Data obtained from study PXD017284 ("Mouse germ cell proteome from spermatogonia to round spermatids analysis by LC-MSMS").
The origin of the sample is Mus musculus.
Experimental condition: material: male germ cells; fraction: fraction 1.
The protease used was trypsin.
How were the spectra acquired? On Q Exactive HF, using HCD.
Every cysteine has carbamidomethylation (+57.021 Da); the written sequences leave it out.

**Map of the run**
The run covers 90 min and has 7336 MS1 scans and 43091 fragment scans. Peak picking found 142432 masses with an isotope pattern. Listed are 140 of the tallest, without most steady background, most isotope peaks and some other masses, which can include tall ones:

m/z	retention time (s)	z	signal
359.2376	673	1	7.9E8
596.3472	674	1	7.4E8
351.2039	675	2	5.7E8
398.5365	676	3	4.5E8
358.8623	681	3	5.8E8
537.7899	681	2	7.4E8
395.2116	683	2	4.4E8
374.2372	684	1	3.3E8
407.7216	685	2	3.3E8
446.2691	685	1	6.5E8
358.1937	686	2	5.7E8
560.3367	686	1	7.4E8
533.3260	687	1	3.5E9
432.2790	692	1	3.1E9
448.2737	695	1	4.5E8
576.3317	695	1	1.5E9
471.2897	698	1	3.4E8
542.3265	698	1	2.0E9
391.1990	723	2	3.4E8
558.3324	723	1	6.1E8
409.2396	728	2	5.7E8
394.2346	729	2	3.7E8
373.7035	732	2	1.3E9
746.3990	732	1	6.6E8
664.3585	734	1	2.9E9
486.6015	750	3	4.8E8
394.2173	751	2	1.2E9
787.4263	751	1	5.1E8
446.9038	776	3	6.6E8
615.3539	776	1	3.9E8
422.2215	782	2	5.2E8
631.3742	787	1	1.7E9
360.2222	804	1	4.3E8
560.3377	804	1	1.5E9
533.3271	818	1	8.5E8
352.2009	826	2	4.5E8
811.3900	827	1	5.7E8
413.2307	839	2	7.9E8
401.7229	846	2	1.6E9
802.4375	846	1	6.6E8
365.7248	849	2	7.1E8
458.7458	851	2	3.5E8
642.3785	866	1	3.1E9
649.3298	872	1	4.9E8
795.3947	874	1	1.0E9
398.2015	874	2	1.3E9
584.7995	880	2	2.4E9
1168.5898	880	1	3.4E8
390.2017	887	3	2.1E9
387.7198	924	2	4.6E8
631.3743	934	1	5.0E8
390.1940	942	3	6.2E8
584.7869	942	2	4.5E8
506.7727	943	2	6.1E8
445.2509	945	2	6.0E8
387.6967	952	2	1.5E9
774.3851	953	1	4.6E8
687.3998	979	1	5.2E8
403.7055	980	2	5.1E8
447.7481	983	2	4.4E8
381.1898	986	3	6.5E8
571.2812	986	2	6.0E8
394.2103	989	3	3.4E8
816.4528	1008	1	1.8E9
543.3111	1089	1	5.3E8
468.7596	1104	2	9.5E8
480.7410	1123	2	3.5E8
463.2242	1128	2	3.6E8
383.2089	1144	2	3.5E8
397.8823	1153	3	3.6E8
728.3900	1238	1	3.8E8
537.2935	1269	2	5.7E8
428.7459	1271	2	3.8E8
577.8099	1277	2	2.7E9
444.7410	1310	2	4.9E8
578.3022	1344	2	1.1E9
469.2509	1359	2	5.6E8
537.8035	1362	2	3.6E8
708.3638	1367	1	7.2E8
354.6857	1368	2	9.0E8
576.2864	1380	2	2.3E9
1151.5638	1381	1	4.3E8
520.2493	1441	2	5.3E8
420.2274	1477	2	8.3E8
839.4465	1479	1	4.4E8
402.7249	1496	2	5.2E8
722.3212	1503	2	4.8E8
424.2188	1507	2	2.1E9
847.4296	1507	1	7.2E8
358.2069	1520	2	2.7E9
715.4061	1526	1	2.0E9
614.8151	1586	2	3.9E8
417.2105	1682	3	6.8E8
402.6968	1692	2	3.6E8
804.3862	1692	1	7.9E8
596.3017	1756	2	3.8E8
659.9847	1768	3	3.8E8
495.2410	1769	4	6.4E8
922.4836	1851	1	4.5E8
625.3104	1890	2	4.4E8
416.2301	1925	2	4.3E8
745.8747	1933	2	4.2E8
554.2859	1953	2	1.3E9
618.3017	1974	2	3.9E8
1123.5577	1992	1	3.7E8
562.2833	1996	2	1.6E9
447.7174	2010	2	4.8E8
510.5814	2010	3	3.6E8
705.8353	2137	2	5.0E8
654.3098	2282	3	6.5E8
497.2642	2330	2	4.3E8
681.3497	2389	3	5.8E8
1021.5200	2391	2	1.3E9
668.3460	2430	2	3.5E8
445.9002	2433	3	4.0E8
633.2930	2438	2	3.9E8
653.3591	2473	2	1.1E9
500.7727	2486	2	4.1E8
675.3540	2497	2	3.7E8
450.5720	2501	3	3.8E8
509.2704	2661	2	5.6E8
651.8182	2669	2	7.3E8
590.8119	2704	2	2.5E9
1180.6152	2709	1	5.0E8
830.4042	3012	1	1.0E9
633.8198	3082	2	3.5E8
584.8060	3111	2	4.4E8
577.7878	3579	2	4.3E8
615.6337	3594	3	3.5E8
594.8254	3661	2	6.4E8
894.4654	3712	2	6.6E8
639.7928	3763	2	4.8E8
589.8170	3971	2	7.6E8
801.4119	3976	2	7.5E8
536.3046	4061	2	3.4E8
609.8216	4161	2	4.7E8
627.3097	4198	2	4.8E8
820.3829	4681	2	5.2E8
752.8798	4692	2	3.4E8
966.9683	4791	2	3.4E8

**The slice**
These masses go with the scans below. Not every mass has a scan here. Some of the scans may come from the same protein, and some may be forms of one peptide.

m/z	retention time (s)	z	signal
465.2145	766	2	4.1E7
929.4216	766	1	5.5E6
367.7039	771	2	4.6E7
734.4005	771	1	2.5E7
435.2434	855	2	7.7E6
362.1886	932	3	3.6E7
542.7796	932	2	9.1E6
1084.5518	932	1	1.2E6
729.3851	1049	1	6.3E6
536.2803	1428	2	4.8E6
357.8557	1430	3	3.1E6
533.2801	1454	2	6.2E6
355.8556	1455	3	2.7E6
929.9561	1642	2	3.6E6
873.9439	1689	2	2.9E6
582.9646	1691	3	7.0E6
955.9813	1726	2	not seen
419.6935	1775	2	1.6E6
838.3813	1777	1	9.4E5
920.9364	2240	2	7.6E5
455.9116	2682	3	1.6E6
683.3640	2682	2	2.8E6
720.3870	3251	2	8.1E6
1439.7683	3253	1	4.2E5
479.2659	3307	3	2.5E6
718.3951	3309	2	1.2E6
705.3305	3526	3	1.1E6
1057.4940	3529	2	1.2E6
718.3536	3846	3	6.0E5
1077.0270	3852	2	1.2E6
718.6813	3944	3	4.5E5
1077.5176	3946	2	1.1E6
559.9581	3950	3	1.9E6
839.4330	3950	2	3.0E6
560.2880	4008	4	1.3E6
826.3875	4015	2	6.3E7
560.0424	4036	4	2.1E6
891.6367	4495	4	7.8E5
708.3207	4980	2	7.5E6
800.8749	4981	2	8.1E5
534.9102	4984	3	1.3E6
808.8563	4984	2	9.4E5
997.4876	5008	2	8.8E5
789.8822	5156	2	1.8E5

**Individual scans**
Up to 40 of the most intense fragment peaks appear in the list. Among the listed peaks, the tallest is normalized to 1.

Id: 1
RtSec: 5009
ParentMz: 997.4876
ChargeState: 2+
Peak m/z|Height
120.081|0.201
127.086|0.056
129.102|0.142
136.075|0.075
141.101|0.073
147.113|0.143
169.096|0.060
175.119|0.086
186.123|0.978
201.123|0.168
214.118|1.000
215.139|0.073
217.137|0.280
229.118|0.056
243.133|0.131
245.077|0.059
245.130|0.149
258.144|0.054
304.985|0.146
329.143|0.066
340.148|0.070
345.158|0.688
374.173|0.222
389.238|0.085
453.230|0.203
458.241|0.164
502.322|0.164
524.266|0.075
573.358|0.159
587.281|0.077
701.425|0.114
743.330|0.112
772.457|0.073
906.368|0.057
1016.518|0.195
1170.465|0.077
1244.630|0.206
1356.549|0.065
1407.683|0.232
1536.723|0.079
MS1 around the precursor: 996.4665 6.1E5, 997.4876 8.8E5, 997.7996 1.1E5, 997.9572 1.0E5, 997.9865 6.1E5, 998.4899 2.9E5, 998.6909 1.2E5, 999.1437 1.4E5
Fragment matches: 147.113: y1, 389.238: y3, 502.322: y4, 573.358: y5, 701.425: y6, 772.457: y7, 1016.518: y9, 1244.630: y11, 1407.683: y12, 1536.723: y13, 214.118: b2, 345.158: b3, 458.241: b4, 587.281: b5, 129.102: y1-H2O, 258.144: y2-H2O, 186.123: a2, 201.123: int. DI-CO, 215.139: int. LE-CO, 217.137: int. ML-CO, 229.118: int. DI, 243.133: int. LE, 245.077: int. DE, 245.130: int. ML, 329.143: int. EAQ, 374.173: int. MLE, 136.075: imm Y
Peptide: NVMLEYDIDEAQALLEK
Confidence: very strong
Next best: none found

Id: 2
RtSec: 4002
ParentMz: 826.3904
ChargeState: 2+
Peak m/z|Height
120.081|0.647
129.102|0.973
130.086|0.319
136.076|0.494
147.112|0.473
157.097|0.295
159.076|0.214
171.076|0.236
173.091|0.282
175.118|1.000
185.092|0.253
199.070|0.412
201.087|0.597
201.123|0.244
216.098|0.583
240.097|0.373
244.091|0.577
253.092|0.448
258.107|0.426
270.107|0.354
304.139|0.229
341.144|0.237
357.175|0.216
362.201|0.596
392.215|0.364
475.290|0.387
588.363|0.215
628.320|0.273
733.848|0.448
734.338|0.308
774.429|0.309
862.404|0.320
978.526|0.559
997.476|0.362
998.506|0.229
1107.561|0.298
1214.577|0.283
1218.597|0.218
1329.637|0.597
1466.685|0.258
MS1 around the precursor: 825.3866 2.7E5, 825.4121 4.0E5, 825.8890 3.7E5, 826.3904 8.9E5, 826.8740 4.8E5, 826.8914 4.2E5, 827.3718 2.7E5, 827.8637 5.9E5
Fragment matches: 147.112: y1, 362.201: y3, 475.290: y4, 588.363: y5, 774.429: y7, 978.526: y9, 1107.561: y10, 129.102: y1-H2O, 130.086: y1-NH3, 1218.597: y11-NH3, 199.070: b2-H2O, 270.107: b3-H2O, 120.081: imm F
Peptide: ESAEQEGFADILSQK
Confidence: very strong
Next best: none found

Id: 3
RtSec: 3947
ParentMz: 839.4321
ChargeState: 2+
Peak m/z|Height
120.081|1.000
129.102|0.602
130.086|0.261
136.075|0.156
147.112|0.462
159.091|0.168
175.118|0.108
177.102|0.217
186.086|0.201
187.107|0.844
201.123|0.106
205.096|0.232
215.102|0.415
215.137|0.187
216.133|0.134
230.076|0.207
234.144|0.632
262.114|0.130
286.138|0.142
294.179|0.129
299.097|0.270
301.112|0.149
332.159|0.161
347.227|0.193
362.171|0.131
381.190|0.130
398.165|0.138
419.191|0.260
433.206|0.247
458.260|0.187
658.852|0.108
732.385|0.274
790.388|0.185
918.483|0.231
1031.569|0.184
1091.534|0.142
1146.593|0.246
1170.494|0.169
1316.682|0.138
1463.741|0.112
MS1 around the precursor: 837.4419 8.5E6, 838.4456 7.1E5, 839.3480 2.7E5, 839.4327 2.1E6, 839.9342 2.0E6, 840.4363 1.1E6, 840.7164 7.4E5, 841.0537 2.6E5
Fragment matches: 147.112: y1, 234.144: y2, 347.227: y3, 790.388: y7, 918.483: y8, 1031.569: y9, 1146.593: y10, 1316.682: y12, 658.852: y12++, 732.385: y13++, 215.102: b2, 362.171: b3, 419.191: b4, 129.102: y1-H2O, 130.086: y1-NH3, 216.133: y2-H2O, 187.107: a2, 177.102: int. FG-CO, 201.123: int. LS, 205.096: int. FG, 286.138: int. GLD, 433.206: int. FGLD, 120.081: imm F
Peptide: DVFGLDLKENEALSK
Confidence: very strong
Next best: none found

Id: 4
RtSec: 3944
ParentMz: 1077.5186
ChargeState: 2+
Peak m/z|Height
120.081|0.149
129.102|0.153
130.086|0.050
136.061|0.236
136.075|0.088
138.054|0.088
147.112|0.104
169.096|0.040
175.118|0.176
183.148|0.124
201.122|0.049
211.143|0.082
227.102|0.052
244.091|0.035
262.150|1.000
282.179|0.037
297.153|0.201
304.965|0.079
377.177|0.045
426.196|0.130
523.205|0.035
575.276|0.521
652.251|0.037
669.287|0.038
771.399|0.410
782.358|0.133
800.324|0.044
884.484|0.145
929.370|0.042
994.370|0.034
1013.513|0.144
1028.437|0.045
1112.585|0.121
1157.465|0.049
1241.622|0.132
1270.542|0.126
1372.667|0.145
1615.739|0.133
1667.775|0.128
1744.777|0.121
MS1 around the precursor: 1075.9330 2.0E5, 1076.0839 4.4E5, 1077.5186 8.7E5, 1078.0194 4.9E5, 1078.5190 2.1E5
Fragment matches: 175.118: y1, 262.150: y2, 377.177: y3, 575.276: y5, 771.399: y7, 884.484: y8, 1013.513: y9, 1112.585: y10, 1241.622: y11, 1372.667: y12, 1615.739: y14, 1744.777: y15, 211.143: b2, 282.179: b3, 782.358: b7, 1270.542: b11, 183.148: a2, 169.096: int. PA, 244.091: int. EN, 297.153: int. PAQ, 426.196: int. PAQE
Peptide: IPAQENEMEVELPVPTN[Deamidated]SR
Confidence: very strong
Next best: none found

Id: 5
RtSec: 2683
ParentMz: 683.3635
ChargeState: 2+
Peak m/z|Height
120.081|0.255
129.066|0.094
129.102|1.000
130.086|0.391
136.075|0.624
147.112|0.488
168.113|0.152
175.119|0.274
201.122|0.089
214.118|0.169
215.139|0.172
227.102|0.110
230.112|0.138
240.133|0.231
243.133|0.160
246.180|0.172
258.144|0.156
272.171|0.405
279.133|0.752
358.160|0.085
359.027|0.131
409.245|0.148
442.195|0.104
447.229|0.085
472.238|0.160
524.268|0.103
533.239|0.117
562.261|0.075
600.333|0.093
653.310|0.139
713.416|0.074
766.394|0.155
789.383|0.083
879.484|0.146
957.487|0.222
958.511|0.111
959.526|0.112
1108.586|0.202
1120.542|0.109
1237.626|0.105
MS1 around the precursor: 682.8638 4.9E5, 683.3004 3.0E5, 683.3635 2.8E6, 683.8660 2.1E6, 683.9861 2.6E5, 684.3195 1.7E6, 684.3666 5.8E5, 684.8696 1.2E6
Fragment matches: 147.112: y1, 246.180: y2, 409.245: y3, 524.268: y4, 653.310: y5, 766.394: y6, 879.484: y7, 1108.586: y9, 1237.626: y10, 258.144: b2, 600.333: b5, 713.416: b6, 957.487: b8, 1120.542: b9, 129.102: y1-H2O, 130.086: y1-NH3, 240.133: b2-H2O, 215.139: int. LE-CO, 230.112: int. TQ, 243.133: int. LE, 358.160: int. LED, 472.238: int. ETQL, 136.075: imm Y
Peptide: KETQLLEDYVK
Confidence: very strong
Next best: none found

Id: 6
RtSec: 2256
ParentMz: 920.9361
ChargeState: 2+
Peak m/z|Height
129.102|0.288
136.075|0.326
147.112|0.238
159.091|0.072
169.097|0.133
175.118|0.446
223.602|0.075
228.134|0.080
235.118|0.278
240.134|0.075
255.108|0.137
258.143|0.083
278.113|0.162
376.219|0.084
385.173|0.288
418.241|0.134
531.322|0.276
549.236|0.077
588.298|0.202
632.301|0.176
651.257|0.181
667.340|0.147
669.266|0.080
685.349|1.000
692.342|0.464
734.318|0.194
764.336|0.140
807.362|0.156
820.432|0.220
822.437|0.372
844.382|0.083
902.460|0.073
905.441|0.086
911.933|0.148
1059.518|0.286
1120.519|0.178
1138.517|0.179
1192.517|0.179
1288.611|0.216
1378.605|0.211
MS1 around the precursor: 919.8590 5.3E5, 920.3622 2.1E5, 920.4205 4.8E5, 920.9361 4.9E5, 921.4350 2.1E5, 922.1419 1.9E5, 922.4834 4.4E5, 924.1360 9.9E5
Fragment matches: 147.112: y1, 376.219: y3, 588.298: y5, 685.349: y6, 1059.518: y10, 669.266: b6, 129.102: y1-H2O, 258.143: y2-NH3, 667.340: y6-H2O, 651.257: b6-H2O, 764.336: b7-H2O, 1138.517: b11-H2O, 911.933: precursor-H2O++
Peptide: EPSSMHISSSLPPDTQK
Confidence: strong
Next best: none found

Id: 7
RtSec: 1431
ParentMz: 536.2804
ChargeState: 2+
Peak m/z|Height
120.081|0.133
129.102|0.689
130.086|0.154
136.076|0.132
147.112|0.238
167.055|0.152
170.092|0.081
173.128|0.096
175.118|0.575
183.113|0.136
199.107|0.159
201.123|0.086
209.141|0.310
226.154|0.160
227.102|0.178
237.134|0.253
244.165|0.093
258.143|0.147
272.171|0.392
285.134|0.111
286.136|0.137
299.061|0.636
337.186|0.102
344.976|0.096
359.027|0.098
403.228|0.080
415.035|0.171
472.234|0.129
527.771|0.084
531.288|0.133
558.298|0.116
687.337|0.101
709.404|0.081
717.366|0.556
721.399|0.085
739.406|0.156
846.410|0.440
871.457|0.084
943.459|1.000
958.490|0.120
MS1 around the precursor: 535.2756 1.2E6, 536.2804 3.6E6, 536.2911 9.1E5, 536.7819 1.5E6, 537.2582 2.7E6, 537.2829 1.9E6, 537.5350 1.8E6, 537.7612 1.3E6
Fragment matches: 175.118: y1, 403.228: y3, 531.288: y4, 717.366: y5, 846.410: y6, 943.459: y7, 472.234: y7++, 226.154: b2, 337.186: b3-H2O, 527.771: precursor-NH3++
Peptide: KPEWQVER
Confidence: very strong
Next best: none found

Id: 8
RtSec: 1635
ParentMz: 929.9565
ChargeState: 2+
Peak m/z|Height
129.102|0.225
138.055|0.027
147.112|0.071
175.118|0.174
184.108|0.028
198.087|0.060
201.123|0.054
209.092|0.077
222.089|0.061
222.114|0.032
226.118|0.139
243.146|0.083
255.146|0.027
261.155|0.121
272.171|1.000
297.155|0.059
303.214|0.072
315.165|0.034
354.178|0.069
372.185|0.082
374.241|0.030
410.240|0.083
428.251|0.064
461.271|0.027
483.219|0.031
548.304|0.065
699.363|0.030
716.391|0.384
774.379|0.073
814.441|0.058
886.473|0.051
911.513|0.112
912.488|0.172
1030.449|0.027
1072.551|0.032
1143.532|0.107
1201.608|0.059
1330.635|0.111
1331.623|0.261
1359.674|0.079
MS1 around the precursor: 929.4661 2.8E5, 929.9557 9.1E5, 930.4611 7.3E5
Fragment matches: 147.112: y1, 261.155: y2, 374.241: y3, 461.271: y4, 548.304: y5, 716.391: y7, 1072.551: y10, 1201.608: y11, 1359.674: y13, 243.146: b2, 372.185: b3, 1030.449: b9, 1143.532: b10, 129.102: y1-H2O, 699.363: y7-NH3, 226.118: b2-NH3, 354.178: b3-H2O, 483.219: b4-NH3, 297.155: int. SLN-H2O, 315.165: int. SLN
Peptide: NKEQSAEENIPASSLNK
Confidence: very strong
Next best: none found

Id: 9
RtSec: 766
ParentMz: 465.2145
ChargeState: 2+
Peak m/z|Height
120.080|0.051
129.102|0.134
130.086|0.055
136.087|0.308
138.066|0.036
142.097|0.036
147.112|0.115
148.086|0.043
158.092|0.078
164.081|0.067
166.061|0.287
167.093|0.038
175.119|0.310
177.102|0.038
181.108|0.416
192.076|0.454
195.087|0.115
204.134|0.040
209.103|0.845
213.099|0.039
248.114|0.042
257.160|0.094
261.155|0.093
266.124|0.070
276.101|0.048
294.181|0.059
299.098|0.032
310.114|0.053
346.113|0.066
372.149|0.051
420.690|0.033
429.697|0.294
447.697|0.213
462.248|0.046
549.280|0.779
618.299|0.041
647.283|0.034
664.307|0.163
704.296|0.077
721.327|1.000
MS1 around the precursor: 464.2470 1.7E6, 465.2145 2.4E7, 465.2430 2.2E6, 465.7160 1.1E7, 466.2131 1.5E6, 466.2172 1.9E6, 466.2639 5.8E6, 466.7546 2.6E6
Fragment matches: 175.119: y1, 721.327: y6, 429.697: y7++, 209.103: b2, 158.092: y1-NH3, 704.296: y6-NH3, 420.690: y7-H2O++, 181.108: a2
Peptide: AHACLSDR
Confidence: strong
Next best: none found

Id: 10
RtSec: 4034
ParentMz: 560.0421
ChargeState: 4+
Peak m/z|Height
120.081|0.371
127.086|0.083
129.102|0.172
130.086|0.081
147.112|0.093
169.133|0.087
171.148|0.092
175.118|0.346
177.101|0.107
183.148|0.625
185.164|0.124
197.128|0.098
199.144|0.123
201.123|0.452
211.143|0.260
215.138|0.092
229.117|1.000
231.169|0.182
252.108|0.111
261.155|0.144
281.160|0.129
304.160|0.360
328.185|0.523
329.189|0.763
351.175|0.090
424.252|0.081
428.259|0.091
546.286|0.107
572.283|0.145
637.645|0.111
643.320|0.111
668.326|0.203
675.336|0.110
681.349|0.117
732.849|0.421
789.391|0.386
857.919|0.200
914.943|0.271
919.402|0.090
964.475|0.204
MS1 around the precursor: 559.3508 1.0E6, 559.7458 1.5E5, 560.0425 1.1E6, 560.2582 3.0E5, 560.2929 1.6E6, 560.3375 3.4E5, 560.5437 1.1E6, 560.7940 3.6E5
Fragment matches: 175.118: y1, 304.160: y2, 546.286: y4, 919.402: y7, 668.326: y10++, 732.849: y11++, 789.391: y12++, 857.919: y13++, 572.283: y13+++, 914.943: y14++, 964.475: y15++, 643.320: y15+++, 197.128: b2, 169.133: a2, 351.175: int. VNH, 424.252: int. PIVN, 120.081: imm F
Peptide: VPIVNHLEFLRDEELEER
Confidence: very strong
Next best: none found

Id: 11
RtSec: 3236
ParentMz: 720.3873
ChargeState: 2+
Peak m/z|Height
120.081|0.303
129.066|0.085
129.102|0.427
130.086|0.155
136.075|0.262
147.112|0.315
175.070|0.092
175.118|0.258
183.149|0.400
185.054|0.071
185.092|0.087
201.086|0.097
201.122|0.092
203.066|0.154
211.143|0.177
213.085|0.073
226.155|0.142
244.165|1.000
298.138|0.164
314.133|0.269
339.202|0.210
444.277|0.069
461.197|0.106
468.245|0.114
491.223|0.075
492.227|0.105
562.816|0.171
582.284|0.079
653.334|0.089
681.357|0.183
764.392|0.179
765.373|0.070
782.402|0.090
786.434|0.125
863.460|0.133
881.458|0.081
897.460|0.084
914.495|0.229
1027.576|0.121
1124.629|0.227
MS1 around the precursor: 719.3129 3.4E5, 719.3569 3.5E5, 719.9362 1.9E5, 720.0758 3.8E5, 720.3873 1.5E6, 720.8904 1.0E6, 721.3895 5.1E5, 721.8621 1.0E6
Fragment matches: 147.112: y1, 244.165: y2, 444.277: y4, 786.434: y7, 914.495: y8, 1027.576: y9, 1124.629: y10, 562.816: y10++, 203.066: b2, 129.102: y1-H2O, 130.086: y1-NH3, 226.155: y2-H2O, 897.460: y8-NH3, 185.054: b2-H2O, 298.138: b3-H2O, 765.373: b7-H2O, 175.070: a2, 183.149: int. LP-CO, 201.122: int. SL, 211.143: int. LP, 339.202: int. PLQ, 468.245: int. PLQE, 582.284: int. PLQEN, 681.357: int. PLQENV
Peptide: DSLPLQENVTVPK
Confidence: very strong
Next best: none found

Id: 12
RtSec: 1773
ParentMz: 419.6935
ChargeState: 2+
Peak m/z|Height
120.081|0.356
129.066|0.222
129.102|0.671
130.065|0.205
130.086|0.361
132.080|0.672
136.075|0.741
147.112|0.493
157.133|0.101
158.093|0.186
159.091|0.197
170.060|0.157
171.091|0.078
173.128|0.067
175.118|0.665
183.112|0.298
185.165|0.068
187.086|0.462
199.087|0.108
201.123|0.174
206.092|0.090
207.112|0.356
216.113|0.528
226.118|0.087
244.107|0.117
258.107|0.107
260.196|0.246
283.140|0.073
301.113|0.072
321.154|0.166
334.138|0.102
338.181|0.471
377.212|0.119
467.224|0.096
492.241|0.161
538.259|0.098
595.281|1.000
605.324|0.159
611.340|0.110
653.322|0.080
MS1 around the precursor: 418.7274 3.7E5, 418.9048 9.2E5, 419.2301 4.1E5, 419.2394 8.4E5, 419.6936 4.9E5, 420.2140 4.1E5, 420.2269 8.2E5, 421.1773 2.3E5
Fragment matches: 175.118: y1, 338.181: y2, 467.224: y3, 538.259: y4, 595.281: y5, 244.107: b2, 158.093: y1-NH3, 321.154: y2-NH3, 216.113: a2, 129.066: int. GA, 258.107: int. GAE, 136.075: imm Y, 159.091: imm W
Peptide: GWGAEYR
Confidence: strong
Next best: none found

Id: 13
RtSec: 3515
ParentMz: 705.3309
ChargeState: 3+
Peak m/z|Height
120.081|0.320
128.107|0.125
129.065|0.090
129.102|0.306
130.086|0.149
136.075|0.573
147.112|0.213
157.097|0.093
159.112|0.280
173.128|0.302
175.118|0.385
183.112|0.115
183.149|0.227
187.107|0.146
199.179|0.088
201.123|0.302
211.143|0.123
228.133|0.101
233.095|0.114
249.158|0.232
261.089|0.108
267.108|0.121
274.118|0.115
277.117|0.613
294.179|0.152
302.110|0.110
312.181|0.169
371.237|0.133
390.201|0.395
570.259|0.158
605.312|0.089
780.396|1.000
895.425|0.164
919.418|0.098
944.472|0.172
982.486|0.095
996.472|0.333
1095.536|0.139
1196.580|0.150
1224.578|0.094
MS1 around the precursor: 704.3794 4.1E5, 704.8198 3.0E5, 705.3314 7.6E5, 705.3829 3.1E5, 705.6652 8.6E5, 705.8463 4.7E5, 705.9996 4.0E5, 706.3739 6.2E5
Fragment matches: 175.118: y1, 312.181: y2, 570.259: y4, 780.396: y6, 895.425: y7, 996.472: y8, 1095.536: y9, 1196.580: y10, 201.123: b2, 277.117: y4-NH3++, 183.112: b2-H2O, 173.128: a2, 183.149: int. PL-CO, 211.143: int. PL, 233.095: int. TM, 261.089: int. ME, 267.108: int. EH
Peptide: VTMECSPLTVTDPIEEHR
Confidence: very strong
Next best: none found

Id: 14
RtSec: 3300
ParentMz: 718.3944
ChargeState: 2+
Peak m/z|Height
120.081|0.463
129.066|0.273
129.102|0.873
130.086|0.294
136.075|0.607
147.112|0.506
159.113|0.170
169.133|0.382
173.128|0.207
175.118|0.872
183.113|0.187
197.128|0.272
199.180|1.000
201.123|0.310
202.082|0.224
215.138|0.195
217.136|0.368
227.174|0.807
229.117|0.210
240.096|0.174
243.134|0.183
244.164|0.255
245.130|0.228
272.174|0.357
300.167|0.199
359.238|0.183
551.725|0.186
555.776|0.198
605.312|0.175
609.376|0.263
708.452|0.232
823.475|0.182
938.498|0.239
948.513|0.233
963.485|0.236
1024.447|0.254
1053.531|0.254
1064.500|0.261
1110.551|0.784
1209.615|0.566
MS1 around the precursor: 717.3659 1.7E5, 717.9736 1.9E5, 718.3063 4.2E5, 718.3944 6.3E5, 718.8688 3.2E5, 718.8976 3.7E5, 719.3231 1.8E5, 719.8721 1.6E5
Fragment matches: 175.118: y1, 359.238: y3, 609.376: y5, 708.452: y6, 823.475: y7, 938.498: y8, 1053.531: y9, 1110.551: y10, 555.776: y10++, 1209.615: y11, 605.312: y11++, 227.174: b2, 199.180: a2
Peptide: LLVGN[Deamidated]DDVHIIAR
Confidence: very strong
Next best: none found

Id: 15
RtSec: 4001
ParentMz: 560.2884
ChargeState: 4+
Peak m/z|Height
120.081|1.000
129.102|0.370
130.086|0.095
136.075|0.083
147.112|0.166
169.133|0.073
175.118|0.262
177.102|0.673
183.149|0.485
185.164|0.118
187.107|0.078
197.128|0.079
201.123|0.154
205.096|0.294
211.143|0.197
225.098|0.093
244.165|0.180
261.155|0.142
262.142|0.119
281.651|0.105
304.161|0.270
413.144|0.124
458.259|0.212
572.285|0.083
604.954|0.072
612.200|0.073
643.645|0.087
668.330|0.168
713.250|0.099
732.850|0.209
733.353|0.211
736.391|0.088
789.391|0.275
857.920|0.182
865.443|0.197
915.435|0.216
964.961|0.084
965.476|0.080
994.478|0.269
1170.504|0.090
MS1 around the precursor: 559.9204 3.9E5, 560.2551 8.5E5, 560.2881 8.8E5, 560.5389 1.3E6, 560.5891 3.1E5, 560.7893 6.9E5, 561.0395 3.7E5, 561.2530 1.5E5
Against scan 10, this peptide measures about 0.99 Da heavier. The peaks in common include that scan's b2, y1, y2, y10++, y11++, y12++, y13++ and y13+++. Shifted by that mass, divided by the ion's charge: that scan's y14++ to 915.435, y15++ to 964.961, y15+++ to 643.645.
Fragment matches: 175.118: y1, 304.161: y2, 668.330: y10++, 732.850: y11++, 789.391: y12++, 857.920: y13++, 572.285: y13+++, 915.435: y14++, 964.961: y15++, 643.645: y15+++, 197.128: b2, 169.133: a2, 120.081: imm F, 733.353: y11++ 13C
Peptide: VPIVN[Deamidated]HLEFLRDEELEER
Confidence: very strong
Next best: none found

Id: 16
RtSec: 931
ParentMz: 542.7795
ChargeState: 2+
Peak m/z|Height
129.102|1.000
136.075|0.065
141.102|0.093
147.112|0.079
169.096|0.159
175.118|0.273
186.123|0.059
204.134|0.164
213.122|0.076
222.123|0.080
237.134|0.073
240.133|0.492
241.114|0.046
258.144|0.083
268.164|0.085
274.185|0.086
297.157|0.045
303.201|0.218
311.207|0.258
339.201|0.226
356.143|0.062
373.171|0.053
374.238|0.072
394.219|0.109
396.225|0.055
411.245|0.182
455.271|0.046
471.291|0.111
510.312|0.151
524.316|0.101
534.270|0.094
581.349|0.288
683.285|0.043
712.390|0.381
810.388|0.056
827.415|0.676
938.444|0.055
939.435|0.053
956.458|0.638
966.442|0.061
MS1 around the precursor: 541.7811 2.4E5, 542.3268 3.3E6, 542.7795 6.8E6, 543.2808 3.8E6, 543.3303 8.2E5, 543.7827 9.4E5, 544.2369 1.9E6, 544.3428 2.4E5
Fragment matches: 175.118: y1, 274.185: y2, 411.245: y3, 510.312: y4, 581.349: y5, 712.390: y6, 827.415: y7, 956.458: y8, 258.144: b2, 373.171: b3, 394.219: y3-NH3, 810.388: y7-NH3, 938.444: y8-H2O, 939.435: y8-NH3, 240.133: b2-H2O, 241.114: b2-NH3, 356.143: b3-NH3, 534.270: precursor-NH3++, 237.134: int. VH
Peptide: KEDMAVHVR
Confidence: very strong
Next best: none found

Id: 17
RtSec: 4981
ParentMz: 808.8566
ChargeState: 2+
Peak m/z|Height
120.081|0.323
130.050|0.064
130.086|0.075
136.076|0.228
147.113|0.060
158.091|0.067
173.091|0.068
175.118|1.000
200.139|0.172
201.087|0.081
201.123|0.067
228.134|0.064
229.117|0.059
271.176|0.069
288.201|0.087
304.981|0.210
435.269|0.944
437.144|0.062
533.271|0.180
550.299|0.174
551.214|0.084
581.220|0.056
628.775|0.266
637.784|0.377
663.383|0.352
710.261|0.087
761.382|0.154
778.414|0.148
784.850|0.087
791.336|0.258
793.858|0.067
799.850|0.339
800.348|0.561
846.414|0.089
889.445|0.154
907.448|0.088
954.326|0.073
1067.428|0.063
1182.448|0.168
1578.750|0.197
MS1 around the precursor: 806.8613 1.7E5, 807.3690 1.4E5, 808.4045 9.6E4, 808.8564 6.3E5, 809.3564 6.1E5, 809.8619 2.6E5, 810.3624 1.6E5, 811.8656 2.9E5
Fragment matches: 175.118: y1, 288.201: y2, 435.269: y3, 550.299: y4, 663.383: y5, 778.414: y6, 907.448: y7, 228.134: b2, 581.220: b5, 710.261: b6, 954.326: b8, 1067.428: b9, 1182.448: b10, 158.091: y1-NH3, 271.176: y2-NH3, 533.271: y4-NH3, 761.382: y6-NH3, 889.445: y7-H2O, 200.139: a2, 799.850: precursor-H2O++, 800.348: precursor-NH3++, 201.123: int. SL, 229.117: int. DL, 120.081: imm F
Peptide: NLDSLEEDLDFLR with a calcium ion in place of two protons (+37.947 Da) (unlocalised)
Confidence: strong
Next best: none found

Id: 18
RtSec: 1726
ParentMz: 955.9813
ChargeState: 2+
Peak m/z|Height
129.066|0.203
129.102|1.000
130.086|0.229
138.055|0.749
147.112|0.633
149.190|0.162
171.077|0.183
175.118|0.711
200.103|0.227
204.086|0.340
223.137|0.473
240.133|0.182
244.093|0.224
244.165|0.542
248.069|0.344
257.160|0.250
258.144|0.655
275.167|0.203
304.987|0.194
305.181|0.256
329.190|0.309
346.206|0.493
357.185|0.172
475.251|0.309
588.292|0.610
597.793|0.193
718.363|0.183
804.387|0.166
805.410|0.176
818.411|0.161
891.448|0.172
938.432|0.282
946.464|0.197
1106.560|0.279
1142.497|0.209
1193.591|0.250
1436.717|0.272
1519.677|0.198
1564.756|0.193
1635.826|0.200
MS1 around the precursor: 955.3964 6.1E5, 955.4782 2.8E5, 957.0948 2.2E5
Fragment matches: 147.112: y1, 275.167: y2, 346.206: y3, 475.251: y4, 357.185: b3, 1106.560: b10, 1193.591: b11, 718.363: b13++, 1564.756: b14, 818.411: b15++, 129.102: y1-H2O, 130.086: y1-NH3, 257.160: y2-H2O, 258.144: y2-NH3, 588.292: b11-H2O++, 329.190: a3
Peptide: AREPHTESVVSIEEAQK selected as M+1
Confidence: strong
Next best: none found

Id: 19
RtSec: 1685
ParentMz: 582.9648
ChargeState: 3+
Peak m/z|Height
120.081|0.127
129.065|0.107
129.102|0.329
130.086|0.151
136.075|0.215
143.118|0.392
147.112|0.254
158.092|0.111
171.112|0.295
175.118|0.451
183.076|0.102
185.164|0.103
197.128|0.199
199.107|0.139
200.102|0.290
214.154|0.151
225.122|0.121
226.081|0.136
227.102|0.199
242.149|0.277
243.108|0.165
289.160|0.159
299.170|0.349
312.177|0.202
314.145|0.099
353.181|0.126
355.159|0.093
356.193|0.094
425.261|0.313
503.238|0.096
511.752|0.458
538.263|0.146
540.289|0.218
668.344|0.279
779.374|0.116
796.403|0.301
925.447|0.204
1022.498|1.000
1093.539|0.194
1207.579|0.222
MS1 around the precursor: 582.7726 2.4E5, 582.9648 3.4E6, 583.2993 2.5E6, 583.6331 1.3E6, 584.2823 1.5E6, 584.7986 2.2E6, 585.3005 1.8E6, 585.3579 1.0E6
Fragment matches: 175.118: y1, 312.177: y2, 425.261: y3, 540.289: y4, 668.344: y5, 796.403: y6, 925.447: y7, 1022.498: y8, 511.752: y8++, 1093.539: y9, 1207.579: y10, 171.112: b2, 299.170: b3, 158.092: y1-NH3, 779.374: y6-NH3, 503.238: y8-NH3++, 538.263: y9-H2O++, 143.118: a2, 199.107: int. PE-CO, 200.102: int. AQ, 214.154: int. QL-CO, 227.102: int. PE, 242.149: int. QL, 243.108: int. QN, 314.145: int. QNA, 355.159: int. PEQ, 356.193: int. LQN
Peptide: VAQLQNAPEQQDLHR
Confidence: very strong
Next best: none found

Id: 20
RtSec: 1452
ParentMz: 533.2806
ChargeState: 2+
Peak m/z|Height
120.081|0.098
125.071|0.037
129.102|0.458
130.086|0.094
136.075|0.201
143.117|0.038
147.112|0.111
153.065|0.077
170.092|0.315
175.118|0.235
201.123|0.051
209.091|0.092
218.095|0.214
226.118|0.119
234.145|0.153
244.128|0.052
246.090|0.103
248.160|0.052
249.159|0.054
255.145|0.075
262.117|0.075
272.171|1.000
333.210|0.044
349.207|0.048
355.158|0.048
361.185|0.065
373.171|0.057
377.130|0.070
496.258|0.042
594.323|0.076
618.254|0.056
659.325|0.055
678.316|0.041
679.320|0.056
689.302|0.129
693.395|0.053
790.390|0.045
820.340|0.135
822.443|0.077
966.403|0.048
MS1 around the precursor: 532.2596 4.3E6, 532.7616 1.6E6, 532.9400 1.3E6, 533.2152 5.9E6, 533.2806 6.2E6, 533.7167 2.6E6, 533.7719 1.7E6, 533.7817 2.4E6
Fragment matches: 147.112: y1, 234.145: y2, 333.210: y3, 594.323: y5, 693.395: y6, 244.128: b2, 373.171: b3, 129.102: y1-H2O, 130.086: y1-NH3, 226.118: b2-H2O, 355.158: b3-H2O, 361.185: int. VFN, 120.081: imm F
Peptide: DKEVFNVSK
Confidence: very strong
Next best: none found

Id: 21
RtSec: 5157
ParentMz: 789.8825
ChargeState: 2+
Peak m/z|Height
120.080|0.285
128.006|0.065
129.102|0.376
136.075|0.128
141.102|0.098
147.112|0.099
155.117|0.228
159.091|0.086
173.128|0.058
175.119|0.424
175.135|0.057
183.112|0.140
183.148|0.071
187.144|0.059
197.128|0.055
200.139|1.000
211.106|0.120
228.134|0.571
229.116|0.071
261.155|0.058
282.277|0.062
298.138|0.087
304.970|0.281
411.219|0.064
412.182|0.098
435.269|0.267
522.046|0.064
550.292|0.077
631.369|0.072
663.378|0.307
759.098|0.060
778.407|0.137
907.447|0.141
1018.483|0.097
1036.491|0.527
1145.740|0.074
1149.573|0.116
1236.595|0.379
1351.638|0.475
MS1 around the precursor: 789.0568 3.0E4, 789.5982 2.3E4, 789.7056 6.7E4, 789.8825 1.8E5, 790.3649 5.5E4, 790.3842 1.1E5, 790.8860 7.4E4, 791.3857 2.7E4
Against scan 17, this peptide measures about 37.95 Da lighter. Recurring here: scan 17's b2, y1, y3, y4, y5, y6 and y7.
Fragment matches: 175.119: y1, 435.269: y3, 550.292: y4, 663.378: y5, 778.407: y6, 907.447: y7, 1036.491: y8, 1149.573: y9, 1236.595: y10, 1351.638: y11, 228.134: b2, 1018.483: y8-H2O, 211.106: b2-NH3, 412.182: b4-H2O, 200.139: a2, 229.116: int. LD, 120.080: imm F
Peptide: NLDSLEEDLDFLR
Confidence: very strong
Next best: none found

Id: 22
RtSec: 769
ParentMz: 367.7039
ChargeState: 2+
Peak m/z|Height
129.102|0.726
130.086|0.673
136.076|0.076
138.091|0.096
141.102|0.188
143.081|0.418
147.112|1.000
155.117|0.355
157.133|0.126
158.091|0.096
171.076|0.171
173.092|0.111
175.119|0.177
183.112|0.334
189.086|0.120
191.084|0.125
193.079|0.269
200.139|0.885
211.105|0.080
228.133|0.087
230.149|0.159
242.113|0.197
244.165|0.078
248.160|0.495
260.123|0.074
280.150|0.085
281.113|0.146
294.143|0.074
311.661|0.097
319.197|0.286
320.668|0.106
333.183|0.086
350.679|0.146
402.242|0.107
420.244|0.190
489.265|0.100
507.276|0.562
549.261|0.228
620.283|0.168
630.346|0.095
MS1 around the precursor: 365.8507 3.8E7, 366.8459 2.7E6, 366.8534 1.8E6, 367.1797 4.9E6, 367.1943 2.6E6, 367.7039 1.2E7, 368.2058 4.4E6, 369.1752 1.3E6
Fragment matches: 147.112: y1, 248.160: y2, 319.197: y3, 420.244: y4, 507.276: y5, 228.133: b2, 129.102: y1-H2O, 130.086: y1-NH3, 230.149: y2-H2O, 489.265: y5-H2O, 211.105: b2-NH3, 200.139: a2, 171.076: int. ST-H2O, 173.092: int. TA, 189.086: int. ST, 242.113: int. STA-H2O, 260.123: int. STA
Peptide: NLSTATK
Confidence: very strong
Next best: none found

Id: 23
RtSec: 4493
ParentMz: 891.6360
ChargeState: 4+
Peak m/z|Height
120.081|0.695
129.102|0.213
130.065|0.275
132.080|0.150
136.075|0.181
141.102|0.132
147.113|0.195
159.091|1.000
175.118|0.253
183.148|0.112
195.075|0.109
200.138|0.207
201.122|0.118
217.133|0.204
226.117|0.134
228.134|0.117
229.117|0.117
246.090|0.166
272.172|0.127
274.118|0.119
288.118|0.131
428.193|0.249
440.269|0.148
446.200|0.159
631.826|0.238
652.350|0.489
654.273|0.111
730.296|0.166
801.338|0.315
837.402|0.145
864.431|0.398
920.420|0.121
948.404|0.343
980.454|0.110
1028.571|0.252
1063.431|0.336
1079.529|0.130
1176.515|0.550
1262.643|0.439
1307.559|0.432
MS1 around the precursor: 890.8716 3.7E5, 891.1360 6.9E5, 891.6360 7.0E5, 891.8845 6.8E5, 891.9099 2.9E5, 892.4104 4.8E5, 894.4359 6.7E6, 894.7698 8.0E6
Fragment matches: 175.118: y1, 440.269: y3, 652.350: y5, 864.431: y7, 1262.643: y11, 631.826: y11++, 1307.559: y23++, 730.296: b6, 801.338: b7, 948.404: b8, 1176.515: b10, 201.122: int. LD-CO, 229.117: int. LD, 274.118: int. WS, 120.081: imm F, 159.091: imm W
Peptide: ARDEEEAFLDWSDEDDGGFDPSTLPDPDKHR selected as M+2
Confidence: strong
Next best: none found

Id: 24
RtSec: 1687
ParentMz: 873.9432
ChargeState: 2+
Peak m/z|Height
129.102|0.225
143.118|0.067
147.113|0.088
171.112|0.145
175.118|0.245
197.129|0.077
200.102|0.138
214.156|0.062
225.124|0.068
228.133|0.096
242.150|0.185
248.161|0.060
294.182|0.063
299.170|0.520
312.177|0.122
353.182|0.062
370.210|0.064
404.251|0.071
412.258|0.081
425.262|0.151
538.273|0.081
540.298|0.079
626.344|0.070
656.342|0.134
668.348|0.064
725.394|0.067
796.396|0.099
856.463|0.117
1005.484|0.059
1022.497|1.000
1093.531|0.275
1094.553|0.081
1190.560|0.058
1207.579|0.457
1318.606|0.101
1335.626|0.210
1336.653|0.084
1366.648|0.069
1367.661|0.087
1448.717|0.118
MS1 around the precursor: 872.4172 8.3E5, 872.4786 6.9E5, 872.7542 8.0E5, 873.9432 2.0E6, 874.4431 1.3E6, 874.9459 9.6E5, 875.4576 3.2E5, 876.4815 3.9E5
The same neutral mass as scan 19, in a different charge state and at about the same time. Recurring here: scan 19's y1, y2, y3, y5, y6, y8, y9 and y10.
Fragment matches: 175.118: y1, 312.177: y2, 425.262: y3, 668.348: y5, 796.396: y6, 1022.497: y8, 1093.531: y9, 1207.579: y10, 1335.626: y11, 1448.717: y12, 171.112: b2, 299.170: b3, 412.258: b4, 725.394: b7, 1005.484: y8-NH3, 538.273: y9-H2O++, 1318.606: y11-NH3, 1190.560: b11-NH3, 143.118: a2, 200.102: int. AQ, 214.156: int. QL-CO, 242.150: int. QL, 370.210: int. QLQ
Peptide: VAQLQNAPEQQDLHR
Confidence: very strong
Next best: none found

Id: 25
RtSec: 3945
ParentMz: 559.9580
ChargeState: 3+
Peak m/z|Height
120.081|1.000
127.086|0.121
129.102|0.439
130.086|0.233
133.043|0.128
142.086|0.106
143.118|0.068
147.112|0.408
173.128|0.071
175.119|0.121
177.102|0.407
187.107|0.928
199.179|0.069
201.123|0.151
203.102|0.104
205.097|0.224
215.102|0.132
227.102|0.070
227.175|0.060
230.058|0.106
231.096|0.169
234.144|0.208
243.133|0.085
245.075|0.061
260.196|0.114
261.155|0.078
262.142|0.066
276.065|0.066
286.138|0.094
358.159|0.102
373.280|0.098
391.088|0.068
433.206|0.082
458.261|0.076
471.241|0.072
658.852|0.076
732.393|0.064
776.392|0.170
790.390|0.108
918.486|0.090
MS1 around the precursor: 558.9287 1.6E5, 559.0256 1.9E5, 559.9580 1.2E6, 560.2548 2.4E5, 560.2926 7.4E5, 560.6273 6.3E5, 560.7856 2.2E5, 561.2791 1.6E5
Same neutral mass as scan 3, in a different charge state and at about the same time. Recurring here: scan 3's b2, y1, y2, y7, y8, y12++ and y13++.
Fragment matches: 147.112: y1, 234.144: y2, 790.390: y7, 918.486: y8, 658.852: y12++, 732.393: y13++, 215.102: b2, 129.102: y1-H2O, 130.086: y1-NH3, 201.123: y4-NH3++, 187.107: a2, 177.102: int. FG-CO, 205.097: int. FG, 286.138: int. GLD, 433.206: int. FGLD, 120.081: imm F
Peptide: DVFGLDLKENEALSK
Confidence: strong
Next best: none found

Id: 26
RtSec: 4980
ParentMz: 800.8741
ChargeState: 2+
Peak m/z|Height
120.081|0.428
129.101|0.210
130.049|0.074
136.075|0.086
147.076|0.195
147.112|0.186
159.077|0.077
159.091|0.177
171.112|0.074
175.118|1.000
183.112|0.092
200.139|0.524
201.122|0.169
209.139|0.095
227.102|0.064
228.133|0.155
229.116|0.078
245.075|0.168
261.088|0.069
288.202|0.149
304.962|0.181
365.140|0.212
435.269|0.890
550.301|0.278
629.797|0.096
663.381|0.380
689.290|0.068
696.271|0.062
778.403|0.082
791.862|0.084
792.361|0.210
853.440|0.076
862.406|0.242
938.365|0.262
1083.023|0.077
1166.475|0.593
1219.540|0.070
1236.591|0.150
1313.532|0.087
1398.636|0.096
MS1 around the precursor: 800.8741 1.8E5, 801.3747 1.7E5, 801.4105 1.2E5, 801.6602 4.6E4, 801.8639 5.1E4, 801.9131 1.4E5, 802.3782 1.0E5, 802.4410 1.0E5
Against scan 21, the neutral mass is about 21.98 Da heavier. Recurring here: scan 21's b2, y1, y3, y4, y5, y6 and y10.
Fragment matches: 175.118: y1, 288.202: y2, 435.269: y3, 550.301: y4, 663.381: y5, 778.403: y6, 1236.591: y10, 228.133: b2, 365.140: b3, 938.365: b8, 1166.475: b10, 1313.532: b11, 200.139: a2, 791.862: precursor-H2O++, 792.361: precursor-NH3++, 183.112: int. SL-H2O, 201.122: int. SL, 229.116: int. DL, 245.075: int. ED, 120.081: imm F
Peptide: NLDSLEEDLDFLR + a sodium ion in place of a proton (+21.982 Da) (site open)
Confidence: strong
Next best: none found

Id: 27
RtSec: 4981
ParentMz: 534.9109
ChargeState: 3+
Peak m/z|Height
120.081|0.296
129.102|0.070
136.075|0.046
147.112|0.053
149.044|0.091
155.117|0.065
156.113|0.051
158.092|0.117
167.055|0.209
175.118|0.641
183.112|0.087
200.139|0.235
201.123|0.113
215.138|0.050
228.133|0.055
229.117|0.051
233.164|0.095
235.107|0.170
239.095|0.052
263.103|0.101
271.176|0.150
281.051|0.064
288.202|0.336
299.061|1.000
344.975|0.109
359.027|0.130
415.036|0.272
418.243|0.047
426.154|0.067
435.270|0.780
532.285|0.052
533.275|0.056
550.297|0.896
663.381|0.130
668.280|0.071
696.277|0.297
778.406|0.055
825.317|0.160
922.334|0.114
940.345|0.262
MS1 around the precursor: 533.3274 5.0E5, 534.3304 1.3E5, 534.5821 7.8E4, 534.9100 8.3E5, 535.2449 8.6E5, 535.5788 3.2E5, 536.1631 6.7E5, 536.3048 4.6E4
Relative to scan 21, the neutral mass is about 23.96 Da heavier. Shared peaks include that scan's b2, y1, y3, y4, y5 and y6.
Fragment matches: 175.118: y1, 288.202: y2, 435.270: y3, 550.297: y4, 663.381: y5, 778.406: y6, 228.133: b2, 696.277: b6, 825.317: b7, 940.345: b8, 158.092: y1-NH3, 271.176: y2-NH3, 418.243: y3-NH3, 532.285: y4-H2O, 533.275: y4-NH3, 922.334: b8-H2O, 200.139: a2, 668.280: a6, 183.112: int. SL-H2O, 201.123: int. SL, 229.117: int. DL, 235.107: int. DF-CO, 263.103: int. DF, 120.081: imm F
Peptide: NLDSLEEDLDFLR with an aluminium ion in place of three protons (+23.958 Da); the site is not settled
Confidence: strong
Next best: none found

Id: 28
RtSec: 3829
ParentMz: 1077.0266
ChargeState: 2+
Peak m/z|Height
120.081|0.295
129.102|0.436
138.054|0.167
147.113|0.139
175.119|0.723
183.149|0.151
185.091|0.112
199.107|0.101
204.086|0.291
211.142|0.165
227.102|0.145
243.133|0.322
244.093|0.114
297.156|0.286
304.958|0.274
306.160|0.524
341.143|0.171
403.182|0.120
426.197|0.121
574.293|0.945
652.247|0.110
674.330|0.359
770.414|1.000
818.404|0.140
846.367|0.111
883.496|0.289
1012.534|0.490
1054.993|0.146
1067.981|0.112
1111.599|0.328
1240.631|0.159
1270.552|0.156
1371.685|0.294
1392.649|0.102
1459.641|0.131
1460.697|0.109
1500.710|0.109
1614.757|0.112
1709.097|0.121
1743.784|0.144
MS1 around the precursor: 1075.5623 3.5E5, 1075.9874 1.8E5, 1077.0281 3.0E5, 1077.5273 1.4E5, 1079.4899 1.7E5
Against scan 4, the neutral mass is about 0.98 Da lighter. Recurring here: that scan's b2, b11 and y1. Moved by the same mass: scan 4's y5 to 574.293, y7 to 770.414, y8 to 883.496, y9 to 1012.534, y10 to 1111.599.
Fragment matches: 175.119: y1, 574.293: y5, 770.414: y7, 883.496: y8, 1012.534: y9, 1111.599: y10, 1240.631: y11, 1371.685: y12, 1500.710: y13, 1614.757: y14, 1743.784: y15, 211.142: b2, 1270.552: b11, 183.149: a2, 199.107: int. PT, 243.133: int. EL, 244.093: int. EN, 297.156: int. PAQ, 426.197: int. PAQE
Peptide: IPAQENEMEVELPVPTNSR
Confidence: very strong
Next best: none found

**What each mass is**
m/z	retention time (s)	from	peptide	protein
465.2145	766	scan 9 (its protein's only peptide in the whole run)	AHACLSDR	Il4i1 (rests on one peptide)
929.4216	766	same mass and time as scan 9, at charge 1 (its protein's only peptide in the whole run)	AHACLSDR	Il4i1 (rests on one peptide)
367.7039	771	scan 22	NLSTATK	Vbp1
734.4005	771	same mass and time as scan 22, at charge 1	NLSTATK	Vbp1
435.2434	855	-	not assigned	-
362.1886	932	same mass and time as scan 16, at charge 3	KEDMAVHVR	Huwe1
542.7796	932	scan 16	KEDMAVHVR	Huwe1
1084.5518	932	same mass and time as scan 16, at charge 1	KEDMAVHVR	Huwe1
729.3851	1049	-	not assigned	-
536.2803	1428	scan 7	KPEWQVER	Ddx10
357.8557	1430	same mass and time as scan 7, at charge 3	KPEWQVER	Ddx10
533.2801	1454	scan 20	DKEVFNVSK	Ddx10
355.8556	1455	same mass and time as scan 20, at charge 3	DKEVFNVSK	Ddx10
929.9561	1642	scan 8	NKEQSAEENIPASSLNK	Ints6
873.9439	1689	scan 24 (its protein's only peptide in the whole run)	VAQLQNAPEQQDLHR	Tex19.2 (rests on one peptide)
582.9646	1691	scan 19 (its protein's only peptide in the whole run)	VAQLQNAPEQQDLHR	Tex19.2 (rests on one peptide)
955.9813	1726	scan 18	AREPHTESVVSIEEAQK selected as M+1	Ddx10
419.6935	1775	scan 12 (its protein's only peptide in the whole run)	GWGAEYR	Smad2 (or a close relative) (rests on one peptide)
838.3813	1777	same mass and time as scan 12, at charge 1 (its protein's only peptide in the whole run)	GWGAEYR	Smad2 (or a close relative) (rests on one peptide)
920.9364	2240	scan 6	EPSSMHISSSLPPDTQK	Huwe1
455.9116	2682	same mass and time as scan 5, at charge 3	KETQLLEDYVK	Man1b1
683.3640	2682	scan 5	KETQLLEDYVK	Man1b1
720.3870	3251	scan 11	DSLPLQENVTVPK	Kif2c
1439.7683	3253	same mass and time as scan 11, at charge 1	DSLPLQENVTVPK	Kif2c
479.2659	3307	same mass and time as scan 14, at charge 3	LLVGN[Deamidated]DDVHIIAR	Huwe1
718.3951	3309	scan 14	LLVGN[Deamidated]DDVHIIAR	Huwe1
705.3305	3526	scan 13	VTMECSPLTVTDPIEEHR	Kif2c
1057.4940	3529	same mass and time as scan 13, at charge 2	VTMECSPLTVTDPIEEHR	Kif2c
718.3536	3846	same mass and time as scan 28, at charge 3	IPAQENEMEVELPVPTNSR	Kif2c
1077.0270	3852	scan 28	IPAQENEMEVELPVPTNSR	Kif2c
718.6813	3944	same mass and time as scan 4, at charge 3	IPAQENEMEVELPVPTN[Deamidated]SR	Kif2c
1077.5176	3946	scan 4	IPAQENEMEVELPVPTN[Deamidated]SR	Kif2c
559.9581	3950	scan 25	DVFGLDLKENEALSK	Ddx10
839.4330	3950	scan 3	DVFGLDLKENEALSK	Ddx10
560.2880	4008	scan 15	VPIVN[Deamidated]HLEFLRDEELEER	Huwe1
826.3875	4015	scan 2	ESAEQEGFADILSQK	Man1b1
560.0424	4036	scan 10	VPIVNHLEFLRDEELEER	Huwe1
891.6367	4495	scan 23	ARDEEEAFLDWSDEDDGGFDPSTLPDPDKHR selected as M+2	Ddx10
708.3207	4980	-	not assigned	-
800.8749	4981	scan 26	NLDSLEEDLDFLR + a sodium ion in place of a proton (+21.982 Da) (site open)	Vbp1
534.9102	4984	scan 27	NLDSLEEDLDFLR plus an aluminium ion in place of three protons (+23.958 Da), site not determined	Vbp1
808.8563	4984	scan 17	NLDSLEEDLDFLR and a calcium ion in place of two protons (+37.947 Da), position not fixed by the fragments	Vbp1
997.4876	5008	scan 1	NVMLEYDIDEAQALLEK	Vbp1
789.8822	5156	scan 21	NLDSLEEDLDFLR	Vbp1

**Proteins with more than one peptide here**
- Scans 1, 17, 21, 22, 26 and 27: 3 peptides of Prefoldin subunit 3 (Vbp1, P61759). These scans cover residues 129-165 of its 196 residues.
- Scans 2 and 5: 2 peptides of Endoplasmic reticulum mannosyl-oligosaccharide 1,2-alpha-mannosidase (Man1b1, A2AJ15). These scans cover residues 101-115 and 438-448 of its 658 residues.
- Scans 3, 7, 18, 20, 23 and 25: 5 peptides of Probable ATP-dependent RNA helicase DDX10 (Ddx10, Q80Y44). These scans cover residues 43-50, 485-493, 599-615, 645-659 and 772-802 of its 875 residues.
- Scans 4, 11, 13 and 28: 3 peptides of Kinesin-like protein KIF2C (Kif2c, Q922S8). These scans cover residues 75-87, 119-137 and 237-254 of its 721 residues.
- Scans 6, 10, 14, 15 and 16: 4 peptides of E3 ubiquitin-protein ligase HUWE1 (Huwe1, Q7TMY8). These scans cover residues 2606-2618, 2672-2689, 3941-3957 and 4017-4025 of its 4377 residues.